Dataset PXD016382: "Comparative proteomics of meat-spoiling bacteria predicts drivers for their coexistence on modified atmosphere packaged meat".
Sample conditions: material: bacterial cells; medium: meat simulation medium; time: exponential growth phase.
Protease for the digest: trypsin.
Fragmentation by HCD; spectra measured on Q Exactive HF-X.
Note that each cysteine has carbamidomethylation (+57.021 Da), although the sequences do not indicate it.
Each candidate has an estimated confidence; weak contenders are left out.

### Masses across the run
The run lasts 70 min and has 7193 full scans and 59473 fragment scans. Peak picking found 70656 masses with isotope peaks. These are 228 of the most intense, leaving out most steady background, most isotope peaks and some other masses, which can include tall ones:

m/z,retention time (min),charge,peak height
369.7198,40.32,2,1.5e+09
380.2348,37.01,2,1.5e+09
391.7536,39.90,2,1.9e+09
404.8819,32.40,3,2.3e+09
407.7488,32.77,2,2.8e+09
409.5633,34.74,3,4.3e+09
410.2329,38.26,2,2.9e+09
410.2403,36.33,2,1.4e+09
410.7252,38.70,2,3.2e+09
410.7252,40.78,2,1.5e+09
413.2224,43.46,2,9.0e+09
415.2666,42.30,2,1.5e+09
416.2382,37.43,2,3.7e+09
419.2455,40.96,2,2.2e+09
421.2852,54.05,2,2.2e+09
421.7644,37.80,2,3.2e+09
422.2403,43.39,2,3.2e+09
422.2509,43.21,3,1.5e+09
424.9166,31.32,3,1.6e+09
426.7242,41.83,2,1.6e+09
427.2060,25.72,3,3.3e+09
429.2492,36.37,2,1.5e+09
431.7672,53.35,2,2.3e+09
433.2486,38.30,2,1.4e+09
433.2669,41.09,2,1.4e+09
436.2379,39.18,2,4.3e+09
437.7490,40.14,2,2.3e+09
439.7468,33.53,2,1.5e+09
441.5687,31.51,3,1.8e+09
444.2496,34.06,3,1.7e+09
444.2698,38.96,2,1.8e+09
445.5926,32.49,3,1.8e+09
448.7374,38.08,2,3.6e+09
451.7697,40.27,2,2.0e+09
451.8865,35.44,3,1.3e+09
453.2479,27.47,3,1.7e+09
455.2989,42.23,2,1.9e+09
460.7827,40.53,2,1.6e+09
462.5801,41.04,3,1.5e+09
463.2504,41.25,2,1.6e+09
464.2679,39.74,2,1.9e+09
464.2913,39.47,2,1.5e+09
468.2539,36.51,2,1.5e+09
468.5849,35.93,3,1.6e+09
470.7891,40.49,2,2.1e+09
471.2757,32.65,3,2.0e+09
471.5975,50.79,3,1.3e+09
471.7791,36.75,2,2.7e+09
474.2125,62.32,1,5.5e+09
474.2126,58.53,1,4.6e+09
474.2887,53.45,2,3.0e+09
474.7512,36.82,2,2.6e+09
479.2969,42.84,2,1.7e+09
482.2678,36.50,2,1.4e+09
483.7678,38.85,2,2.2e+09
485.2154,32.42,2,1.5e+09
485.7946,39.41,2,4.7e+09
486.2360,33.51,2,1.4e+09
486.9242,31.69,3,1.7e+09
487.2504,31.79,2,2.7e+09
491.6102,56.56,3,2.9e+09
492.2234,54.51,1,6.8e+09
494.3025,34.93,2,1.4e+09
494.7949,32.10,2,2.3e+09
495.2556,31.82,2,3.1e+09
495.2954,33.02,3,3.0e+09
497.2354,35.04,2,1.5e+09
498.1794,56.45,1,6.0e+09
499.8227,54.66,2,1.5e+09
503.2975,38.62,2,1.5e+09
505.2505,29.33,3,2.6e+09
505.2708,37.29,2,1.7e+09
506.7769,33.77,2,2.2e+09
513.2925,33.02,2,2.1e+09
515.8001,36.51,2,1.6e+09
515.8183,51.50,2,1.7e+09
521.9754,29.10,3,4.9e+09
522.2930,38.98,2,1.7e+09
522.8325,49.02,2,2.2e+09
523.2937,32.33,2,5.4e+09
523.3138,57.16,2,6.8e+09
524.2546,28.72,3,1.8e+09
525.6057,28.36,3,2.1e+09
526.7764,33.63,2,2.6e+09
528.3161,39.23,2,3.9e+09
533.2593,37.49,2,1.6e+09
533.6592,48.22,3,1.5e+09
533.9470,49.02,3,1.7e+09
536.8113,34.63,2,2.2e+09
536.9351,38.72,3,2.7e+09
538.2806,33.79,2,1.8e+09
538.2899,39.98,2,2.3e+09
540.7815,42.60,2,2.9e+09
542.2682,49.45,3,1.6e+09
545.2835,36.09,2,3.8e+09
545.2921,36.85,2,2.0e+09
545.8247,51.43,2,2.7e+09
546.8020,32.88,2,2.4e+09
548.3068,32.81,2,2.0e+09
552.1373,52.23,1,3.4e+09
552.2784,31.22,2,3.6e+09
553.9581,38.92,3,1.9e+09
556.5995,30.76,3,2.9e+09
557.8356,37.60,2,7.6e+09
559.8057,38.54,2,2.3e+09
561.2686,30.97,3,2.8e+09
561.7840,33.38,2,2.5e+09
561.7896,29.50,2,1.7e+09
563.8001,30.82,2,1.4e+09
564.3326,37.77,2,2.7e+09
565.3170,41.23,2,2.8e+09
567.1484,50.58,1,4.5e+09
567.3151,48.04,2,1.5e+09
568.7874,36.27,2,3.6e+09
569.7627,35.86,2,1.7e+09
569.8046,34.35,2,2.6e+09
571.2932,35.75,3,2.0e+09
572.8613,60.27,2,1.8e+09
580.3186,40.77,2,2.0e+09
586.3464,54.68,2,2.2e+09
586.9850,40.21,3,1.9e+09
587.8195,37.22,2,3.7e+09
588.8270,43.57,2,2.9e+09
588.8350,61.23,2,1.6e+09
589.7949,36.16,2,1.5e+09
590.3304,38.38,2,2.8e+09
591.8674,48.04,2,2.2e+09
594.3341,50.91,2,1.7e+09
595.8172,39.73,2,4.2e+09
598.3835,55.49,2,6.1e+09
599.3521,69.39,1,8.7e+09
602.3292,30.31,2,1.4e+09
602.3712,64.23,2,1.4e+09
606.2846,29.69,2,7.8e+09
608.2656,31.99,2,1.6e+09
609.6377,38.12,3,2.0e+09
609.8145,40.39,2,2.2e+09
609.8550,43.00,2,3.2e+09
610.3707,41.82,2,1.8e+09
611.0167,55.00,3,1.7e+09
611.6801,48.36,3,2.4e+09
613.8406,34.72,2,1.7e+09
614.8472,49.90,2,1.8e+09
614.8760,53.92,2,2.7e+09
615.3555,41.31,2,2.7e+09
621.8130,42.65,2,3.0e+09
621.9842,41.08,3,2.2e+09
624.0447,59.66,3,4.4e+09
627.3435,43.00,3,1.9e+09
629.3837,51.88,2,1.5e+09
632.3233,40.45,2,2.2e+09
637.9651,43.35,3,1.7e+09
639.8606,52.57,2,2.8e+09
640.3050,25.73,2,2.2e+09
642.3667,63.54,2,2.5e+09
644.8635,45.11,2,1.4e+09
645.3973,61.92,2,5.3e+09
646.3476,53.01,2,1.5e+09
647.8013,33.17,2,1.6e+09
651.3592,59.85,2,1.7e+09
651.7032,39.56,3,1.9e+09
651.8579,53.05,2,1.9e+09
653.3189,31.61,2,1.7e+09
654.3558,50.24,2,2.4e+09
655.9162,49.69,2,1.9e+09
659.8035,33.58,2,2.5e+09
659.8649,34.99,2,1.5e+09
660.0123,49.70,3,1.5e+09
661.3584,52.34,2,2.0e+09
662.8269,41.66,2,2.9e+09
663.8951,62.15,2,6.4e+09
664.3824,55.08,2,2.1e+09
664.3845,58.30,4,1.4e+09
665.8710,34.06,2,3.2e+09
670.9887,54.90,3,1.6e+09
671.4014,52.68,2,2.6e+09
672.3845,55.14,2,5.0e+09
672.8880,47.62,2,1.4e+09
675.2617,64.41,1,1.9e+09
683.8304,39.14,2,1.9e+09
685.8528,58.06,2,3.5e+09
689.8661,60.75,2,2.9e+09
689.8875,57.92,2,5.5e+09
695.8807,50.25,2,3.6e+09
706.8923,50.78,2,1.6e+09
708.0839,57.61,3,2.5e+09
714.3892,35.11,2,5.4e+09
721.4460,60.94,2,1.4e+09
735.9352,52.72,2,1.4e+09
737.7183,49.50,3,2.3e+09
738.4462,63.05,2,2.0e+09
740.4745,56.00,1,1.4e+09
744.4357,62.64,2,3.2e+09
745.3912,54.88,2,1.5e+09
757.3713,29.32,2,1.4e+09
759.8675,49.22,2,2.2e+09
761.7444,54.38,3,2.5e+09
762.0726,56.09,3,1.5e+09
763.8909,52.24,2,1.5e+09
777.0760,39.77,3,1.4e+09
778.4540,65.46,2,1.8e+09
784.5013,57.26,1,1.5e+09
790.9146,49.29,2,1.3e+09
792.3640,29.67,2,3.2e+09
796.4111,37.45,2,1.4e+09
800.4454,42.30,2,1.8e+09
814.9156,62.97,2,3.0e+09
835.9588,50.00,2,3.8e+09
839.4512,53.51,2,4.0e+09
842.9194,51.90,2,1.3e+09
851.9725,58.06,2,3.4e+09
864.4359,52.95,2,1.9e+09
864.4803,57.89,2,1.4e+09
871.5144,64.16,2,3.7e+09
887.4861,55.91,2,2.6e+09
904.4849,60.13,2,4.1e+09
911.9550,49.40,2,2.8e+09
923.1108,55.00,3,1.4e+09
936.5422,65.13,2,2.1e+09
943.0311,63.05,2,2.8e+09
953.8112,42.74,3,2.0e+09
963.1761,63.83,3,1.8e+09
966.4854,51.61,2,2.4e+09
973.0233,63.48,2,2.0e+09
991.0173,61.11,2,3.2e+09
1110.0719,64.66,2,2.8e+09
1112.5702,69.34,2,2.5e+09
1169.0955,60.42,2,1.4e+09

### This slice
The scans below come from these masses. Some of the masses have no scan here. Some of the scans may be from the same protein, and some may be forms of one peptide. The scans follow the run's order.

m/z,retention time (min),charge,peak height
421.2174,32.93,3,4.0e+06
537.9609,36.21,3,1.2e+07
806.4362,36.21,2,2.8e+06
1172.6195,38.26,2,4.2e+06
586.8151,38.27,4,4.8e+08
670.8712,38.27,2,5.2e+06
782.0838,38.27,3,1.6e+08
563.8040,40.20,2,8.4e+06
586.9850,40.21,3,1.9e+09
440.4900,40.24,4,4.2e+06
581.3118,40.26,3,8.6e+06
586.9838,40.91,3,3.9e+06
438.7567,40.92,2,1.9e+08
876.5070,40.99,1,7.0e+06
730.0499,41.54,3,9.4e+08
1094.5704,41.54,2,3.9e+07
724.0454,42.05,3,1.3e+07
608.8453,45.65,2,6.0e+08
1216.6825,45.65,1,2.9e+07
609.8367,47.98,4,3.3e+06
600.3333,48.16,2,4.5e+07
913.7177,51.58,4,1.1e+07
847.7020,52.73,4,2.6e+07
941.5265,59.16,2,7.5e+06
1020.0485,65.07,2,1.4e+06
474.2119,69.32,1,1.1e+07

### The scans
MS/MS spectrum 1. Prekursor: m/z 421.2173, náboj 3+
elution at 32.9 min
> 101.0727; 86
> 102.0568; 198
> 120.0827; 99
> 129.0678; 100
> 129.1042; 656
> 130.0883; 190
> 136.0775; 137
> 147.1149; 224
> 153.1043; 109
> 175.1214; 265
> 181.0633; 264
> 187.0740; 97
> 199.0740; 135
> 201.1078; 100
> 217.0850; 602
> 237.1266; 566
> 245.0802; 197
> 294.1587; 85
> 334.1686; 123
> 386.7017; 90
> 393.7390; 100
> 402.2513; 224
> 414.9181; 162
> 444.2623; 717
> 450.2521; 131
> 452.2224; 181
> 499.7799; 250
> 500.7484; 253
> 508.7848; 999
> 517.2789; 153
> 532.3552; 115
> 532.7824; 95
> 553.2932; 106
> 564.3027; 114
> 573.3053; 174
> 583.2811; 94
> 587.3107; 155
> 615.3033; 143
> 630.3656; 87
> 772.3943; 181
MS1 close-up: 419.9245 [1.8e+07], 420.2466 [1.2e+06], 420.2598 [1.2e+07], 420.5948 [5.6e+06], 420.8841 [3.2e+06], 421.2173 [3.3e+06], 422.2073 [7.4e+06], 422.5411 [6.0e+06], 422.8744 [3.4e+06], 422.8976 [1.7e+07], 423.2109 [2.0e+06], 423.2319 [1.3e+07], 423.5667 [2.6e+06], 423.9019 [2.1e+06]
Explained peaks: y1 +R at 175.1214; y3 +NL at 402.2513; y4 +D at 517.2789; y5 +I at 630.3656; y6^2 +R at 393.7390; y7^2 +T at 444.2623; y8^2 +E at 508.7848; y9^2 +E at 573.3053; b2 +DE at 245.0802; y8-18^2 at 499.7799; y9-18^2 at 564.3027; a2 at 217.0850; imm E at 102.0568
Proposed peptides:
1) DEETRIDNLR picked at isotope +1 (0.99)

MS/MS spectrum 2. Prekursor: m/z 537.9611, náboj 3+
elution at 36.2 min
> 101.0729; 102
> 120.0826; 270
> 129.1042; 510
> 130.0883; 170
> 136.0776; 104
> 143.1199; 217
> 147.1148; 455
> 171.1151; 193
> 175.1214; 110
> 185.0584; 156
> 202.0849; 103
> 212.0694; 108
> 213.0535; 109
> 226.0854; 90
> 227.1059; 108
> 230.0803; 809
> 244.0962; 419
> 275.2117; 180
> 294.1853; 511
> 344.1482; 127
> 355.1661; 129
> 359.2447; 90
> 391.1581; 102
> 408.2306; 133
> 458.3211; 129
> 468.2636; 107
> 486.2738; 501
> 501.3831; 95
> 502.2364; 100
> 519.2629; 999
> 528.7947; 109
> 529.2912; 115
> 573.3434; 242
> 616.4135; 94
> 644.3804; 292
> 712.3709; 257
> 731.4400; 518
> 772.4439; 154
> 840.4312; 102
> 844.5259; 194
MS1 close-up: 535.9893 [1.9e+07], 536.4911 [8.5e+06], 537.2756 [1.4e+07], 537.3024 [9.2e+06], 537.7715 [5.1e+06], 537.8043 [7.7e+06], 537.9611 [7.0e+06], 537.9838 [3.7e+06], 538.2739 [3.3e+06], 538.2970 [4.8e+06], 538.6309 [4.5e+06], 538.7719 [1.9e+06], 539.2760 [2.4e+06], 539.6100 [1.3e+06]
Explained peaks: y1 +R at 175.1214; y3 +IA at 359.2447; y5 +DV at 573.3434; y6 +A at 644.3804; y7 +Q at 772.4439; b4 at 486.2738; b6 +PE at 712.3709; b7 +Q at 840.4312; b4-18 at 468.2636; imm Q at 101.0729
Proposed peptides:
1) RDLTPEQQADVIAR (0.99)

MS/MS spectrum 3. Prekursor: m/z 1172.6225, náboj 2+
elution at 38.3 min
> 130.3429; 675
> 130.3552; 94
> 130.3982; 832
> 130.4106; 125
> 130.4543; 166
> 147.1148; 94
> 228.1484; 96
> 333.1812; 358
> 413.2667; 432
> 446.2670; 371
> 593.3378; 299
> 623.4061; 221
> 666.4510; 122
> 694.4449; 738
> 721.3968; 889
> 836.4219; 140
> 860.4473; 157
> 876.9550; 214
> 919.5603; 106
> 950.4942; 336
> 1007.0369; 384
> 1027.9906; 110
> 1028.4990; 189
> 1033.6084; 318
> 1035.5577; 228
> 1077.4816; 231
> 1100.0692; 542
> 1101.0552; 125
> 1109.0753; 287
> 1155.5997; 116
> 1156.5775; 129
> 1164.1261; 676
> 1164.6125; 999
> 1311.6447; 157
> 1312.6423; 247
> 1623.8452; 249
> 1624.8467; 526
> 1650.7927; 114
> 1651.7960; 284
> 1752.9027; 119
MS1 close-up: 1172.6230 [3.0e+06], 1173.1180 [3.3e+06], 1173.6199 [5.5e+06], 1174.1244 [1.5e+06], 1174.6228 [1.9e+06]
Explained peaks: y1 +K at 147.1148; y3 +GE at 333.1812; y4 +L at 446.2670; y5 +F at 593.3378; y7 +GA at 721.3968; y8 +D at 836.4219; y12 at 1311.6447; y16 at 1650.7927; b2 +RA at 228.1484; b4 +GK at 413.2667; b6 +PL at 623.4061; b7 +A at 694.4449; b10 +PGA at 919.5603; b11 +N at 1033.6084; b16 at 1623.8452; a7 at 666.4510; y12 iso1 at 1312.6423
Proposed peptides:
1) RAGKPLAPGANPSYQDGAFLGEK (0.99)

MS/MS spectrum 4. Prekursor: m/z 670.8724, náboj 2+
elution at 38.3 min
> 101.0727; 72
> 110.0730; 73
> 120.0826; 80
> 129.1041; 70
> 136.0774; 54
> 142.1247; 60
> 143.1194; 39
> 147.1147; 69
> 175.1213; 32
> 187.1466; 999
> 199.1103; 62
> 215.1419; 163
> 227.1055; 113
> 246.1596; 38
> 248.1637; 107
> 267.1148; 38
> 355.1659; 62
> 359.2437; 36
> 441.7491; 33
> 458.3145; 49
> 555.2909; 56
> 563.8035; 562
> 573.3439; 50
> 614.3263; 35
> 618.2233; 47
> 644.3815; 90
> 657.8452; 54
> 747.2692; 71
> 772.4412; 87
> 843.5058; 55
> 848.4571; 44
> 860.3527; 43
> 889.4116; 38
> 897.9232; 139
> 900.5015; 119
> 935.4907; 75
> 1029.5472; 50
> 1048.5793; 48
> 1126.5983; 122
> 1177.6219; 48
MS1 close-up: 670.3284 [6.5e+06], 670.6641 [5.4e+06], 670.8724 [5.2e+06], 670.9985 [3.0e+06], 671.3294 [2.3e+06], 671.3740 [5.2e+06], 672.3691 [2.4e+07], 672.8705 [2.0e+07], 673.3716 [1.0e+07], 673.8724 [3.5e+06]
Against scan 2, the neutral mass is about 271.13 Da lighter. Recurring here: that scan's y1, y3, y5, y6 and y7. Shifted by that mass: scan 2's b4 to 215.1419 (b2 here).
Explained peaks: y1 +R at 175.1213; y2 +A at 246.1596; y3 +I at 359.2437; y4 +V at 458.3145; y5 +D at 573.3439; y6 +A at 644.3815; y7 +Q at 772.4412; y8 +Q at 900.5015; y9 +E at 1029.5472; y10 +P at 1126.5983; y10^2 at 563.8035; y11^2 +T at 614.3263; b2 +LT at 215.1419; y8-18^2 at 441.7491; y10-17^2 at 555.2909; a2 at 187.1466; internal TP at 199.1103; internal PE at 227.1055; internal PEQ at 355.1659; imm Q at 101.0727
Proposed peptides:
1) LTPEQQADVIAR (0.99)

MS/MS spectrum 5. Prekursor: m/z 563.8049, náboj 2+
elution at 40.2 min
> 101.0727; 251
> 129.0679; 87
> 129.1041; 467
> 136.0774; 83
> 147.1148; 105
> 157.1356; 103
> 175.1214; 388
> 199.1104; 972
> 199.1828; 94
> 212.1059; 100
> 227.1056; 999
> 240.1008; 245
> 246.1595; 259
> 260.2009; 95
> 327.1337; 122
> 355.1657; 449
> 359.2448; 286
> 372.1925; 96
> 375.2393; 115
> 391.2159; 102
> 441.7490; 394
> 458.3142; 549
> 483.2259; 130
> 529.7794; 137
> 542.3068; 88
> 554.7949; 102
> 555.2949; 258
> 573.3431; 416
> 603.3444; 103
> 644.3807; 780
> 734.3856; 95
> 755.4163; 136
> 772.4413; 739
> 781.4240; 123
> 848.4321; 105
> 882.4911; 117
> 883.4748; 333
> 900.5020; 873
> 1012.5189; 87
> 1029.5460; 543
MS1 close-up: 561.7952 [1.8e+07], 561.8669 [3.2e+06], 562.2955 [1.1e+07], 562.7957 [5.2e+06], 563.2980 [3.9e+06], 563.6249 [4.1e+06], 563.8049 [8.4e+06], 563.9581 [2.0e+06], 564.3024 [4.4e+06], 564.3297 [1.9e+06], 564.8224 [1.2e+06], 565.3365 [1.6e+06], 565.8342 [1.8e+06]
Compared with scan 4, this peptide measures about 214.13 Da lighter. Recurring here: scan 4's y2, y3, y4, y5, y6, y7, y8 and y9.
Explained peaks: y1 +R at 175.1214; y2 +A at 246.1595; y3 +I at 359.2448; y4 +V at 458.3142; y5 +D at 573.3431; y6 +A at 644.3807; y7 +Q at 772.4413; y8 +Q at 900.5020; y9 +E at 1029.5460; b2 +PE at 227.1056; b3 +Q at 355.1657; b4 +Q at 483.2259; y7-17 at 755.4163; y8-18 at 882.4911; y8-17 at 883.4748; y8-18^2 at 441.7490; y9-17 at 1012.5189; a2 at 199.1104; p-18^2 at 554.7949; p-17^2 at 555.2949; imm Q at 101.0727
Proposed peptides:
1) PEQQADVIAR (0.99)

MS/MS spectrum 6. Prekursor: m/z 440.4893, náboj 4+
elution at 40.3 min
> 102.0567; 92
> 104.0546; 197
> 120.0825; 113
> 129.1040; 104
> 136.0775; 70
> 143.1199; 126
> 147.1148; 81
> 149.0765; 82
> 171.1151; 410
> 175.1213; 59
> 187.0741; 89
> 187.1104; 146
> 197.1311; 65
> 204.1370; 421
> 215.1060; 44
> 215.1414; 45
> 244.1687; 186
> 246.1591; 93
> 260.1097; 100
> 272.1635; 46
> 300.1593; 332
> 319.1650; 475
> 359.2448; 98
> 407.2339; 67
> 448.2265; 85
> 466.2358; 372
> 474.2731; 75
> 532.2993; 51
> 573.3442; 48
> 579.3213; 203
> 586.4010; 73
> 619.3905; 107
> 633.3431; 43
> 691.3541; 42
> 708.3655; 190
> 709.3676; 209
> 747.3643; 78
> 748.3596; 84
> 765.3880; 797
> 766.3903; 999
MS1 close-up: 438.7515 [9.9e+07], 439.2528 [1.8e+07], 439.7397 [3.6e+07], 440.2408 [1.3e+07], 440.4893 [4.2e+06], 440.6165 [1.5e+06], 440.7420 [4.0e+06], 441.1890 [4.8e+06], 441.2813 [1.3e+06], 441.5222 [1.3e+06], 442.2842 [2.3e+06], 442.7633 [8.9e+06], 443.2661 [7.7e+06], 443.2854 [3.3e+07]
Relative to scan 2, the neutral mass is about 147.07 Da heavier. Shared peaks include scan 2's y1, y3 and y5. Shifted by that mass: scan 2's b4 to 633.3431 (b5 here).
Explained peaks: y1 +R at 175.1213; y2 +A at 246.1591; y3 +I at 359.2448; y5 +DV at 573.3442; b4 at 532.2993; b5 +T at 633.3431; imm E at 102.0567; imm F at 120.0825
Proposed peptides:
1) FRDLTPEQQADVIAR (0.90)

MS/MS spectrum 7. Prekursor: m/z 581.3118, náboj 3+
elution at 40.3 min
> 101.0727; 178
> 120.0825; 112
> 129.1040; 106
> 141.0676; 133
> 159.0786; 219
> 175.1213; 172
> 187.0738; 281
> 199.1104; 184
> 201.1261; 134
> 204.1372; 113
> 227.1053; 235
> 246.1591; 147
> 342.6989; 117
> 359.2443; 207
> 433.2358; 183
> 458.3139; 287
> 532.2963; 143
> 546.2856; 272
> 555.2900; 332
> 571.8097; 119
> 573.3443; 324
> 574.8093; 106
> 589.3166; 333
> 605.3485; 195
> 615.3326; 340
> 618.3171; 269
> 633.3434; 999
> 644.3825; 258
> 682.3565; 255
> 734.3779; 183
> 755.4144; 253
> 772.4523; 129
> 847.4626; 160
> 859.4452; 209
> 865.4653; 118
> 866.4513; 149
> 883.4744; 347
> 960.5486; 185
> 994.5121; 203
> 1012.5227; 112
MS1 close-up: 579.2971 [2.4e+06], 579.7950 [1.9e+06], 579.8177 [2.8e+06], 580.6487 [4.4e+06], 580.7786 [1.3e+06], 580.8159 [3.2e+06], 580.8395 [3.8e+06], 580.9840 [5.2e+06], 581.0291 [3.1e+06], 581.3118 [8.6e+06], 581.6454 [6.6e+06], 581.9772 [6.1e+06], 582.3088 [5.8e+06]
Explained peaks: y1 +R at 175.1213; y2 +A at 246.1591; y3 +I at 359.2443; y4 +V at 458.3139; y5 +D at 573.3443; y6 +A at 644.3825; y8 +Q[-17.0265]Q at 883.4744; y9 +E at 1012.5227; y10^2 +P at 555.2900; b4 at 532.2963; b5 +T at 633.3434; b7 +PE at 859.4452; y7-17 at 755.4144; y8-18 at 865.4653; y8-17 at 866.4513; y8-18^2 at 433.2358; y9-18 at 994.5121; y10-18^2 at 546.2856; b5-18 at 615.3326; a5 at 605.3485; internal AD-28 at 159.0786; internal AD at 187.0738; internal TP at 199.1104; internal PE at 227.1053; imm Q at 101.0727; imm F at 120.0825
Proposed peptides:
1) FRDLTPEQ[-17.0265]QADVIAR (0.40)
2) FRDLTPEQQ[-17.0265]ADVIAR (0.35)
Positional isomers that this scan does not fully resolve.

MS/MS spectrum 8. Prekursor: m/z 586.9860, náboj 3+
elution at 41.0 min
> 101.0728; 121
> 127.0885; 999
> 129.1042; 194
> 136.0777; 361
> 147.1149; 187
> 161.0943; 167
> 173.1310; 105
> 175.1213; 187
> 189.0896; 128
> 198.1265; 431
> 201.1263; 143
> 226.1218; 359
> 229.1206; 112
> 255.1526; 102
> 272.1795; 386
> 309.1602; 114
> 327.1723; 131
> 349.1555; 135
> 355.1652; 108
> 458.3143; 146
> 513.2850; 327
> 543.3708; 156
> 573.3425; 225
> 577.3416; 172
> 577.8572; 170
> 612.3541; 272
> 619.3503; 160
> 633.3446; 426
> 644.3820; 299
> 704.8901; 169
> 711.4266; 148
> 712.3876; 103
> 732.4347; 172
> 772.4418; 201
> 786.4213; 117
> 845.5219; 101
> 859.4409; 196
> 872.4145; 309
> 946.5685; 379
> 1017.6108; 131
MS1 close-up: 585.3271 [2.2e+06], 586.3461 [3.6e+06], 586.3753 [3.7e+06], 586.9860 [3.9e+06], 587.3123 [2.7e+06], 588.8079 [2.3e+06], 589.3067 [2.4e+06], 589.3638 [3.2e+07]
The same neutral mass as scan 6, at another charge. Shared peaks include that scan's b5, y1 and y5.
Explained peaks: y1 +R at 175.1213; y4 +VIA at 458.3143; y5 +D at 573.3425; y6 +A at 644.3820; y7 +Q at 772.4418; b5 at 633.3446; b7 +PE at 859.4409; b6-18 at 712.3876; internal PEQ at 355.1652; imm Q at 101.0728
Proposed peptides:
1) FRDLTPEQQADVIAR (0.99)
Probable second peptide in the scan: AYNLVVPPSGR/2 at m/z 586.83, with b3 at 349.1555; y5 at 513.2850; y6 at 612.3541; y7 at 711.4266

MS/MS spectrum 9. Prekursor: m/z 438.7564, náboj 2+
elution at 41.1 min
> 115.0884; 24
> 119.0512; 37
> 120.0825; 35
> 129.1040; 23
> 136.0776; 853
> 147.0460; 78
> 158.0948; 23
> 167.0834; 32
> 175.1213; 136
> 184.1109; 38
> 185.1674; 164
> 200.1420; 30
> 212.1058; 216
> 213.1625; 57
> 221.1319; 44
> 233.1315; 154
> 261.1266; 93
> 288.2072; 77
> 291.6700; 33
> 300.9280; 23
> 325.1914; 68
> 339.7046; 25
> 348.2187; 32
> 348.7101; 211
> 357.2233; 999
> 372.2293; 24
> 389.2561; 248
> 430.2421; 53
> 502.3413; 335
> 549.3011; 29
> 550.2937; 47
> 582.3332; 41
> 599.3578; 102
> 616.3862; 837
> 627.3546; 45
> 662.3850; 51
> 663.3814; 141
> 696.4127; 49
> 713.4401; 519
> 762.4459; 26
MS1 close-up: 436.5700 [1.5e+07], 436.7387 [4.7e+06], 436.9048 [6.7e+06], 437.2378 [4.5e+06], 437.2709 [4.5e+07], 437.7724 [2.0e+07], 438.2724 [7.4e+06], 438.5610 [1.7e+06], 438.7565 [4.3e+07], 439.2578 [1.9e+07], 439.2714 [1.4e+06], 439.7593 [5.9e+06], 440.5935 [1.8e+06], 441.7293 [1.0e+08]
Explained peaks: y1 +R at 175.1213; y2 +I at 288.2072; y3 +T at 389.2561; y4 +L at 502.3413; y5 +N at 616.3862; y6 +P at 713.4401; y6^2 at 357.2233; b2 +YP at 261.1266; y1-17 at 158.0948; y3-17 at 372.2293; y5-17 at 599.3578; y6-17 at 696.4127; y6-18^2 at 348.2187; y6-17^2 at 348.7101; a2 at 233.1315; p-17^2 at 430.2421; internal PN-28 at 184.1109; internal PN at 212.1058; internal PNL at 325.1914; imm Y at 136.0776
Proposed peptides:
1) YPNLTIR (0.99)

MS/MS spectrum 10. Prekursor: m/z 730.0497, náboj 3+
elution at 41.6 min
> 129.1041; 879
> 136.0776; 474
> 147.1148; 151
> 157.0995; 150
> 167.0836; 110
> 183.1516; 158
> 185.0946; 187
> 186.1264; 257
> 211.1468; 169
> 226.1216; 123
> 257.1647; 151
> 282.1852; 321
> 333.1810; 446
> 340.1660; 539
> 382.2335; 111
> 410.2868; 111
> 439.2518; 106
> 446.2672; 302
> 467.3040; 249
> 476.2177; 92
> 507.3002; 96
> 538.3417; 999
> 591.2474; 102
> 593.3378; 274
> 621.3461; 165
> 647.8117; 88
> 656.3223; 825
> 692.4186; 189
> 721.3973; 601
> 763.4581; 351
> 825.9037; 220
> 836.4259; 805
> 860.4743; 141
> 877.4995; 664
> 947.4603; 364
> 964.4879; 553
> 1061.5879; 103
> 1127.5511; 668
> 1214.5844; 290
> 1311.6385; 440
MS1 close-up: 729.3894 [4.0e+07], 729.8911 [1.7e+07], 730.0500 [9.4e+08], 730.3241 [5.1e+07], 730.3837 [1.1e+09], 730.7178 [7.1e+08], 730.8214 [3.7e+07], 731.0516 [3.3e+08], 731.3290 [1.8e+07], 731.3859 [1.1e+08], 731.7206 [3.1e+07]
Against scan 3, the neutral mass is about 156.10 Da lighter. Shared peaks include scan 3's y1, y3, y4, y5, y7, y8 and y12. Shifted by that mass: that scan's b4 to 257.1647 (b3 here), b6 to 467.3040 (b5 here), b7 to 538.3417 (b6 here), b10 to 763.4581 (b9 here), b11 to 877.4995 (b10 here).
Explained peaks: y1 +K at 147.1148; y3 +GE at 333.1810; y4 +L at 446.2672; y5 +F at 593.3378; y7 +GA at 721.3973; y8 +D at 836.4259; y9 +Q at 964.4879; y10 +Y at 1127.5511; y11 +S at 1214.5844; y12 +P at 1311.6385; y12^2 at 656.3223; y16^2 at 825.9037; b3 +AGK at 257.1647; b5 +PL at 467.3040; b6 +A at 538.3417; b8 +PG at 692.4186; b9 +A at 763.4581; b9^2 at 382.2335; b10 +N at 877.4995; b10^2 at 439.2518; b12 +PS at 1061.5879; y1-18 at 129.1041; y9-17 at 947.4603; y12-17^2 at 647.8117; b10-17 at 860.4743; internal PS-28 at 157.0995; internal PS-18 at 167.0836; internal PL-28 at 183.1516; internal PS at 185.0946; internal GK at 186.1264; internal PL at 211.1468; internal APG at 226.1216; internal PLA at 282.1852; internal PGAN at 340.1660; internal PSYQ at 476.2177; internal PLAPGA at 507.3002; internal PSYQD at 591.2474; imm Y at 136.0776
Proposed peptides:
1) AGKPLAPGANPSYQDGAFLGEK (0.99)

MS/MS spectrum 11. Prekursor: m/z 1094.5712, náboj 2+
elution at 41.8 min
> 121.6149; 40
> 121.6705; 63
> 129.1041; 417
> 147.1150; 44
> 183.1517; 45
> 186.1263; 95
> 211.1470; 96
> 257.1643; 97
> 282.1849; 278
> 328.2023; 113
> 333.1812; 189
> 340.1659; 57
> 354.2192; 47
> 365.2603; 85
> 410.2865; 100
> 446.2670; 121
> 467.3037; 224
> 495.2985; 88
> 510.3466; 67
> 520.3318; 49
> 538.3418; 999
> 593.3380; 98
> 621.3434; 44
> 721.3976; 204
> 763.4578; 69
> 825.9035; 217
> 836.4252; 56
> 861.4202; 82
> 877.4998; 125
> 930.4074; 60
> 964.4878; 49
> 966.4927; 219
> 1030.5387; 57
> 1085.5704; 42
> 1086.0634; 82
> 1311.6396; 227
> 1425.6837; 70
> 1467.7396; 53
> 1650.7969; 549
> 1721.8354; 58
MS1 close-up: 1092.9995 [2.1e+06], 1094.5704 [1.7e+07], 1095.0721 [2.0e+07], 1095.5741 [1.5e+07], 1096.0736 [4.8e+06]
Same neutral mass as scan 10, at another charge and at about the same time. The peaks in common include that scan's y3, y4, y5, y7, y8, y9, y12 and y16^2.
Explained peaks: y1 +K at 147.1150; y3 +GE at 333.1812; y4 +L at 446.2670; y5 +F at 593.3380; y7 +GA at 721.3976; y8 +D at 836.4252; y9 +Q at 964.4878; y12 +PSY at 1311.6396; y13 +N at 1425.6837; y16 +PGA at 1650.7969; y16^2 at 825.9035; y17 +A at 1721.8354; y17^2 at 861.4202; y19^2 +PL at 966.4927; y20^2 +K at 1030.5387; b3 +AGK at 257.1643; b4 +P at 354.2192; b5 +L at 467.3037; b6 +A at 538.3418; b9 +PGA at 763.4578; b10 +N at 877.4998; b15 at 1467.7396; y1-18 at 129.1041; b6-18 at 520.3318; a6 at 510.3466; p-18^2 at 1085.5704; p-17^2 at 1086.0634; internal PL-28 at 183.1517; internal GK at 186.1263; internal PL at 211.1470; internal PLA at 282.1849; internal PGAN at 340.1659
Proposed peptides:
1) AGKPLAPGANPSYQDGAFLGEK (0.99)

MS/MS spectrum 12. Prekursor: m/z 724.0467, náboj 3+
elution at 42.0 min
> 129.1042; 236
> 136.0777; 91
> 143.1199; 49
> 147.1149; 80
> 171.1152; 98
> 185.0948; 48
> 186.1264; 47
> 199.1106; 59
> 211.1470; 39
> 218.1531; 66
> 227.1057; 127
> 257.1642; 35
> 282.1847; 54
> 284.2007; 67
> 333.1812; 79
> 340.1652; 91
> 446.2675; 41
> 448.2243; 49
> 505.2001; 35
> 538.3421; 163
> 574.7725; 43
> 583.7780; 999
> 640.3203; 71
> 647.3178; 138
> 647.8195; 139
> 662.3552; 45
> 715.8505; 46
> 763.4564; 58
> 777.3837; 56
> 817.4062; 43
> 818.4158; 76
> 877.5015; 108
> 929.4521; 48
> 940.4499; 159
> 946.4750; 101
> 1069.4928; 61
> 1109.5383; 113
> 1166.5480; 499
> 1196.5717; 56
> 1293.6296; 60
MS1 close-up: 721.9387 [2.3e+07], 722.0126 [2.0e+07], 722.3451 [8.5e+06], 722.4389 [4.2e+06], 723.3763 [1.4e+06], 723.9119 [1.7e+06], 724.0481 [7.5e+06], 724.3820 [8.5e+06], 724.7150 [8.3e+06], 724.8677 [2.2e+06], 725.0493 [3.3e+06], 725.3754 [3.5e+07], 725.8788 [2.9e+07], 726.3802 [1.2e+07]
Compared with scan 10, this peptide measures about 18.01 Da lighter. Shared peaks include scan 10's b3, b6, b9, b10, y1, y3 and y4. Shifted by that mass: scan 10's y8 to 818.4158, y9 to 946.4750, y10 to 1109.5383, y11 to 1196.5717, y12 to 1293.6296.
Explained peaks: y1 +K at 147.1149; y3 +GE at 333.1812; y4 +L at 446.2675; y8 at 818.4158; y9 +Q at 946.4750; y10 +Y at 1109.5383; y11 +S at 1196.5717; y12 +P at 1293.6296; y12^2 at 647.3178; b3 +AGK at 257.1642; b6 +PLA at 538.3421; b9 +PGA at 763.4564; b10 +N at 877.5015; y1-18 at 129.1042; y9-17 at 929.4521; internal PLA at 282.1847; internal PGAN at 340.1652; imm Y at 136.0777; y12^2 iso1 at 647.8195
Proposed peptides:
1) AGKPLAPGANPSYQD[-18.0106]GAFLGEK (0.85)

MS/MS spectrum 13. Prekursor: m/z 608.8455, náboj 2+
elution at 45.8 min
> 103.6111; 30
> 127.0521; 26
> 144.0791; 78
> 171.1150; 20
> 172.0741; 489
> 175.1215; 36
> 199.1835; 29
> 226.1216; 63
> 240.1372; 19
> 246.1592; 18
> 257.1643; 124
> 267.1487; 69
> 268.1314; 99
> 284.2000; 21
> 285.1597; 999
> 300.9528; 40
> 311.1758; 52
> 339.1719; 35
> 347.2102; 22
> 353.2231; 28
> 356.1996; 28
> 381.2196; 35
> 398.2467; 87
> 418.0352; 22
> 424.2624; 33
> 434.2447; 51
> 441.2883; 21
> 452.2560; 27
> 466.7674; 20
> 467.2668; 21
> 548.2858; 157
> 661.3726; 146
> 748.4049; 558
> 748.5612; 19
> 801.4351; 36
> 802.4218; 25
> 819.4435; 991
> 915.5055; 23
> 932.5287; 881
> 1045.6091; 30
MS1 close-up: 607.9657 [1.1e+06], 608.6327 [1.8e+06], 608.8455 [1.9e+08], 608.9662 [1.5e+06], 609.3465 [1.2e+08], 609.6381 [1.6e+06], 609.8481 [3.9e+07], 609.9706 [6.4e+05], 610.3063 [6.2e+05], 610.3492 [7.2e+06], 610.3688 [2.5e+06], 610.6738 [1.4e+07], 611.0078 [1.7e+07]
Explained peaks: y1 +R at 175.1215; y2 +A at 246.1592; y3 +T at 347.2102; y4 +S at 434.2447; y5 +N at 548.2858; y6 +L at 661.3726; y7 +S at 748.4049; y8 +A at 819.4435; y9 +L at 932.5287; y9^2 at 466.7674; y10 +L at 1045.6091; b2 +NG at 172.0741; b3 +L at 285.1597; b4 +L at 398.2467; y8-18 at 801.4351; y8-17 at 802.4218; y9-17 at 915.5055; b3-18 at 267.1487; b3-17 at 268.1314; b4-17 at 381.2196; b5-17 at 452.2560; a2 at 144.0791; a3 at 257.1643; internal GL at 171.1150; internal GLL at 284.2000; y9^2 iso1 at 467.2668
Proposed peptides:
1) NGLLASLNSTAR (0.99)

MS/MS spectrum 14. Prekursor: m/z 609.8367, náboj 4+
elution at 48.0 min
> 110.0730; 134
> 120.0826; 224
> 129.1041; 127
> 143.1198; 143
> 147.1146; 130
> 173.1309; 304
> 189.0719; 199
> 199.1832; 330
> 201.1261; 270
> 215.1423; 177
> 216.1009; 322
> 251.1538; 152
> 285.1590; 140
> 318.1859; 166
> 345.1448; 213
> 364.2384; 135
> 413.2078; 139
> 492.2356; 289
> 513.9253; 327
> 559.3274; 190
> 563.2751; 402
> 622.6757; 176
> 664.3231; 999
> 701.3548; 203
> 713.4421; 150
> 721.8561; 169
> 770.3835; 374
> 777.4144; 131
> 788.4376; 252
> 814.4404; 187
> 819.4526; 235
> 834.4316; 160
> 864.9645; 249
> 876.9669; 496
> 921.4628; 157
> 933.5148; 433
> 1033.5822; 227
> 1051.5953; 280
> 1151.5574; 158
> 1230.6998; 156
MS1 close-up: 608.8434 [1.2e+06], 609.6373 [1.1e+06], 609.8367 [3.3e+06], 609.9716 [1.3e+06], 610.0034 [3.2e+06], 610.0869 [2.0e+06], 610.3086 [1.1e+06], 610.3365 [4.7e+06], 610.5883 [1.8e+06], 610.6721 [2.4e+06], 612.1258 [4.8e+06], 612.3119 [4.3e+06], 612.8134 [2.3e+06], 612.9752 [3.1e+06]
Explained peaks: y6 at 713.4421; y10 at 1230.6998; y14^2 at 819.4526; y15^2 +D at 876.9669; y16^2 +L at 933.5148; y16^3 at 622.6757; b2 +TN at 216.1009; b3 +E at 345.1448; imm H at 110.0730
Proposed peptides:
1) TNELLLDAQAHPEKYPNLTIR (0.90)

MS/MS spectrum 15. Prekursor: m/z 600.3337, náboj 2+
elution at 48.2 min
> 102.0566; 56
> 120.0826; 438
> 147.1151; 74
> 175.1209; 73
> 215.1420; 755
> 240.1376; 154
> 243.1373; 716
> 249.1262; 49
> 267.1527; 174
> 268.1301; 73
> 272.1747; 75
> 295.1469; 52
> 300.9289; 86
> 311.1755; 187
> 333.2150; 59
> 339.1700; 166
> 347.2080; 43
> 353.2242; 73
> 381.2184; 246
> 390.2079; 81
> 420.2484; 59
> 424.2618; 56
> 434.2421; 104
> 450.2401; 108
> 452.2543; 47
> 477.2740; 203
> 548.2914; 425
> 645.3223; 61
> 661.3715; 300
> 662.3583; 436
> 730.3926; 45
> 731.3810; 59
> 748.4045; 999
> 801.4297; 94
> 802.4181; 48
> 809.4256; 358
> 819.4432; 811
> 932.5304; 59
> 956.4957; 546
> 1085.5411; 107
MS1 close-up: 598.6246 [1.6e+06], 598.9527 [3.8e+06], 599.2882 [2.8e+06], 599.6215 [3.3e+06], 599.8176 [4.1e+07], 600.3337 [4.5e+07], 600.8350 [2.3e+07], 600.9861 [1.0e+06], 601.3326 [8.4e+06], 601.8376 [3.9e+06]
Compared with scan 13, the neutral mass is about 17.02 Da lighter. The peaks in common include scan 13's y1, y3, y4, y5, y6, y7, y8 and y9. Shifted by that mass: scan 13's b3 to 268.1301, b4 to 381.2184.
Explained peaks: y1 +R at 175.1209; y3 +TA at 347.2080; y4 +S at 434.2421; y5 +N at 548.2914; y6 +L at 661.3715; y7 +S at 748.4045; y8 +A at 819.4432; y9 +L at 932.5304; b3 +N[-17.0265]GL at 268.1301; b4 +L at 381.2184; b5 +A at 452.2543; y7-18 at 730.3926; y7-17 at 731.3810; y8-18 at 801.4297; y8-17 at 802.4181; a3 at 240.1376; a4 at 353.2242; a5 at 424.2618
Proposed peptides:
1) N[-17.0265]GLLASLNSTAR (0.70)

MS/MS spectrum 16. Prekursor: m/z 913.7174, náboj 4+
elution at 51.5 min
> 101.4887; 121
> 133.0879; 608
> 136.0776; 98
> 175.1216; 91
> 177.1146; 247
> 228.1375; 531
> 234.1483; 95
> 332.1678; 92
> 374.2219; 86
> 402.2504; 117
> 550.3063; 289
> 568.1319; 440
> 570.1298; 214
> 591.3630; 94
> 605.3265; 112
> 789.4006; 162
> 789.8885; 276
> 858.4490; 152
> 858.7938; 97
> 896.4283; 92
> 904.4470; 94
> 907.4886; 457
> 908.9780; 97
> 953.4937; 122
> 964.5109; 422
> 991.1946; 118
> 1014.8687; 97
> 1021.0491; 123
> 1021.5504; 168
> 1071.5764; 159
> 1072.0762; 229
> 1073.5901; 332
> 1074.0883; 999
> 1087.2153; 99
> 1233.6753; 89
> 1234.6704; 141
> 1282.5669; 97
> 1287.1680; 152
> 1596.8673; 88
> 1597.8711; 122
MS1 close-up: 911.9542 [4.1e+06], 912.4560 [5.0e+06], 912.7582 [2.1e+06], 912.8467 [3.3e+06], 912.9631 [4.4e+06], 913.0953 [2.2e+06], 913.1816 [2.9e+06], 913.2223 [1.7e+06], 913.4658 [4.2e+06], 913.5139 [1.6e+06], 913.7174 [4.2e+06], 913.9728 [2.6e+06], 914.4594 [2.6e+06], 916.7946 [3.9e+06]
Explained peaks: y1 +R at 175.1216; y3 +NL at 402.2504; y16^2 at 907.4886; y16^3 at 605.3265; y17^2 +N at 964.5109; y18^2 +I at 1021.0491; y19^2 +T at 1071.5764; y23^2 at 1287.1680; y23^3 at 858.4490; y26^3 +DGI at 953.4937; y27^3 +L at 991.1946; y28^3 +A at 1014.8687; y30^3 +GC at 1087.2153; b2 +LN at 228.1375; imm Y at 136.0776; y18^2 iso1 at 1021.5504; y19^2 iso1 at 1072.0762
Proposed peptides:
1) LNYGCALDGISN[+0.9840]TQTINPTGLGKDEETRIDNLR picked at isotope +2 (0.40)
2) LNYGCALDGISNTQTINPTGLGKDEETRIDNLR picked at isotope +3 (0.35)
3) LNYGCALDGISNTQ[+0.9840]TINPTGLGKDEETRIDNLR picked at isotope +2 (0.10)
The extra dalton could be deamidation or an isotope peak.

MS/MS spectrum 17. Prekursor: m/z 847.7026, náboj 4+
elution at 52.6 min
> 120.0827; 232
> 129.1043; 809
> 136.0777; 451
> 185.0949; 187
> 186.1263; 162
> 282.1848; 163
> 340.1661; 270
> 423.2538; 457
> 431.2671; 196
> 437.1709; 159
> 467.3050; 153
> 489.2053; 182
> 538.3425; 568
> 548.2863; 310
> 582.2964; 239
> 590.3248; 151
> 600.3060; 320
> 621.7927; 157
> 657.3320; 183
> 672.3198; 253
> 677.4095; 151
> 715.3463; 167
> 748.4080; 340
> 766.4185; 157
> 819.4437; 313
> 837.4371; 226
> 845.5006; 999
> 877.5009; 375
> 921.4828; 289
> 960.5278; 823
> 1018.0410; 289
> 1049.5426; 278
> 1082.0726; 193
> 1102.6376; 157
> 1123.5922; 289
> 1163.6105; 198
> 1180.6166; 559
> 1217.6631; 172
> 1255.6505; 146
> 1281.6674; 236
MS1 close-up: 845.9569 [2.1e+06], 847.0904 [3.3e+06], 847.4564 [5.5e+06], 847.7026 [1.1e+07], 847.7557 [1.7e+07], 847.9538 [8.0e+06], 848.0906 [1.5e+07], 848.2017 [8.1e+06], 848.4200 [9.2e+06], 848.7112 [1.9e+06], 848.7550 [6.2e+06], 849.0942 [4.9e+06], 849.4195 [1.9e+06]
Explained peaks: y5 at 548.2863; y7 +SL at 748.4080; y8 +A at 819.4437; y11 +GLL at 1102.6376; y12 +N[+0.9840] at 1217.6631; y15^2 +GEK at 766.4185; y19^2 at 960.5278; y20^2 +D at 1018.0410; y21^2 +Q at 1082.0726; y22^2 +Y at 1163.6105; y24^2 +PS at 1255.6505; y24^3 at 837.4371; b5 at 467.3050; b6 +A at 538.3425; b10 at 877.5009; internal PS at 185.0949; internal GK at 186.1263; internal PLA at 282.1848; internal PGAN at 340.1661; imm F at 120.0827; imm Y at 136.0777
Proposed peptides:
1) AGKPLAPGANPSYQDGAFLGEKN[+0.9840]GLLASLNSTAR picked at isotope +1 (0.90)

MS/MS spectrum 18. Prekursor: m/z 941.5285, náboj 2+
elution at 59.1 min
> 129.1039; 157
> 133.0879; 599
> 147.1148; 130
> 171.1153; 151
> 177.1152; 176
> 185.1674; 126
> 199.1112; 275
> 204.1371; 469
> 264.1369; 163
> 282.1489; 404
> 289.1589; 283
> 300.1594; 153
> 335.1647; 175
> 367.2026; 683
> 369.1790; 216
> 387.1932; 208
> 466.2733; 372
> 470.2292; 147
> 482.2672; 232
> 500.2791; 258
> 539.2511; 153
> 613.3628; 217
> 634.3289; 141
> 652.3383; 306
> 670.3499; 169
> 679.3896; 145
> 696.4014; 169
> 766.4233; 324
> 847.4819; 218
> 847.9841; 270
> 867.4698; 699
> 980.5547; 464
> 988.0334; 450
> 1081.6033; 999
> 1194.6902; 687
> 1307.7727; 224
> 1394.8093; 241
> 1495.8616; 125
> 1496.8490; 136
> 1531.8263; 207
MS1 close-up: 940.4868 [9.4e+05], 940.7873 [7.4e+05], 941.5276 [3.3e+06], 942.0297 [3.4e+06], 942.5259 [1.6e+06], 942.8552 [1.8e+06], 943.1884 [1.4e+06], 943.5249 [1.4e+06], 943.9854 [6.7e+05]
Explained peaks: y1 +K at 147.1148; y2 +G at 204.1371; y3 +Y at 367.2026; y4 +V at 466.2733; y6 +NV at 679.3896; y7 +S at 766.4233; y8 +T at 867.4698; y9 +I at 980.5547; y10 +T at 1081.6033; y11 +L at 1194.6902; y12 +L at 1307.7727; y13 +S at 1394.8093; y14 +T at 1495.8616; y16^2 +PT at 847.4819; b4 at 387.1932; y1-18 at 129.1039; y9-17^2 at 482.2672; b4-18 at 369.1790; b5-18 at 470.2292; b7-18 at 670.3499; internal TP-28 at 171.1153; internal TP at 199.1112; internal TPT-18 at 282.1489; internal TPT at 300.1594; internal PTTSL at 500.2791; internal PTTSLL at 613.3628; y16^2 iso1 at 847.9841
Proposed peptides:
1) STPTTSLLTITSNVVYGK (0.99)

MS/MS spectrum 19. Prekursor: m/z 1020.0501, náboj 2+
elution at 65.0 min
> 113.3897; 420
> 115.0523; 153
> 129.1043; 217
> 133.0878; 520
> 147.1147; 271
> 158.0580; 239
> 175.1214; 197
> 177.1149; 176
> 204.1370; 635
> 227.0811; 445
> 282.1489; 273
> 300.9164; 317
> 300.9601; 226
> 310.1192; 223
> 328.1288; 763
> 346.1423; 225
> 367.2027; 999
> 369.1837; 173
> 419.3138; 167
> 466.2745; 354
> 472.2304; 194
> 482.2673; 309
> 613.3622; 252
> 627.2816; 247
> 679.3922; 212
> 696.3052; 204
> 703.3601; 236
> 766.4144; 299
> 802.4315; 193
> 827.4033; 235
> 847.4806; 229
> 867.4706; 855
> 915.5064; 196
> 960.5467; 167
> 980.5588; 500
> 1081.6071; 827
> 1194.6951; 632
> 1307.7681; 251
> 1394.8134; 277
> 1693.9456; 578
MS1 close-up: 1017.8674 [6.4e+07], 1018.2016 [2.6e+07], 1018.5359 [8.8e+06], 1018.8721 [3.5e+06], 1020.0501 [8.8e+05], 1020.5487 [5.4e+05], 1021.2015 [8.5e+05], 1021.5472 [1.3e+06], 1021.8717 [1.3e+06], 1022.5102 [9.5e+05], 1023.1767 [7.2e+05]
Compared with scan 18, the neutral mass is about 157.04 Da heavier. The peaks in common include scan 18's y7, y8, y9, y10, y11, y12, y13 and y16^2.
Explained peaks: y1 +K at 147.1147; y2 +G at 204.1370; y3 +Y at 367.2027; y4 +V at 466.2745; y6 +NV at 679.3922; y7 +S at 766.4144; y8 +T at 867.4706; y9 +I at 980.5588; y10 +T at 1081.6071; y11 +L at 1194.6951; y12 +L at 1307.7681; y13 +S at 1394.8134; y16 +PTT at 1693.9456; y16^2 at 847.4806; b1 +[+43.0058]-N at 158.0580; b3 +ST at 346.1423; y1-18 at 129.1043; y9-17^2 at 482.2673; b2-18 at 227.0811; b3-18 at 328.1288; b6-18 at 627.2816; b8-18 at 827.4033; internal PTTSLL at 613.3622
Proposed peptides:
1) [+43.0058]-NSTPTTSLLTITSNVVYGK (0.90)

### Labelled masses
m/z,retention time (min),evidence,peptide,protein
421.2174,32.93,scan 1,DEETRIDNLR picked at isotope +1,pflB
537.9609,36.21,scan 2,RDLTPEQQADVIAR,pflB
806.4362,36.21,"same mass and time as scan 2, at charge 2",RDLTPEQQADVIAR,pflB
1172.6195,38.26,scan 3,RAGKPLAPGANPSYQDGAFLGEK,pflB
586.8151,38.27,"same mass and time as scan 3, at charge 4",RAGKPLAPGANPSYQDGAFLGEK,pflB
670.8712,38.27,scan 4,LTPEQQADVIAR,pflB
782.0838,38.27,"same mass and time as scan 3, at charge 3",RAGKPLAPGANPSYQDGAFLGEK,pflB
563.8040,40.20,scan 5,PEQQADVIAR,pflB
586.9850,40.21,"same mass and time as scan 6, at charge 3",FRDLTPEQQADVIAR,pflB
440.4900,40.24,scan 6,FRDLTPEQQADVIAR,pflB
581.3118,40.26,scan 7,FRDLTPEQ[-17.0265]QADVIAR (only a guess),"pflB, if the peptide is right"
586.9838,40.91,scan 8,FRDLTPEQQADVIAR,pflB
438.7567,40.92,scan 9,YPNLTIR,pflB
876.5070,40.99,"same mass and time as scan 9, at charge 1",YPNLTIR,pflB
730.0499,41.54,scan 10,AGKPLAPGANPSYQDGAFLGEK,pflB
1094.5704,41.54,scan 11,AGKPLAPGANPSYQDGAFLGEK,pflB
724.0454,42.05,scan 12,AGKPLAPGANPSYQD[-18.0106]GAFLGEK,pflB
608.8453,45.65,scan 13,NGLLASLNSTAR,pflB
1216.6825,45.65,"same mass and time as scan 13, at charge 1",NGLLASLNSTAR,pflB
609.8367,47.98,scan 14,TNELLLDAQAHPEKYPNLTIR,pflB
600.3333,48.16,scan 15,N[-17.0265]GLLASLNSTAR (uncertain),"pflB, if the peptide is right"
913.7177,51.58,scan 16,LNYGCALDGISN[+0.9840]TQTINPTGLGKDEETRIDNLR picked at isotope +2 (uncertain),pflB
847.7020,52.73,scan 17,AGKPLAPGANPSYQDGAFLGEKN[+0.9840]GLLASLNSTAR picked at isotope +1,pflB
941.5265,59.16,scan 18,STPTTSLLTITSNVVYGK,pflB
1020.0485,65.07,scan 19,[+43.0058]-NSTPTTSLLTITSNVVYGK,pflB
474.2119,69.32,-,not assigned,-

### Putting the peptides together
- Scans 1, 2, 3, 4, 5, 6, 8, 9, 10, 11, 12, 13, 14, 16, 17, 18 and 19: 14 peptides of Formate acetyltransferase (pflB, A0A2R8A076). These scans cover residues 585-603, 613-680, 700-720 and 728-742 of its 748 residues. Scans 7 and 15 may belong here too.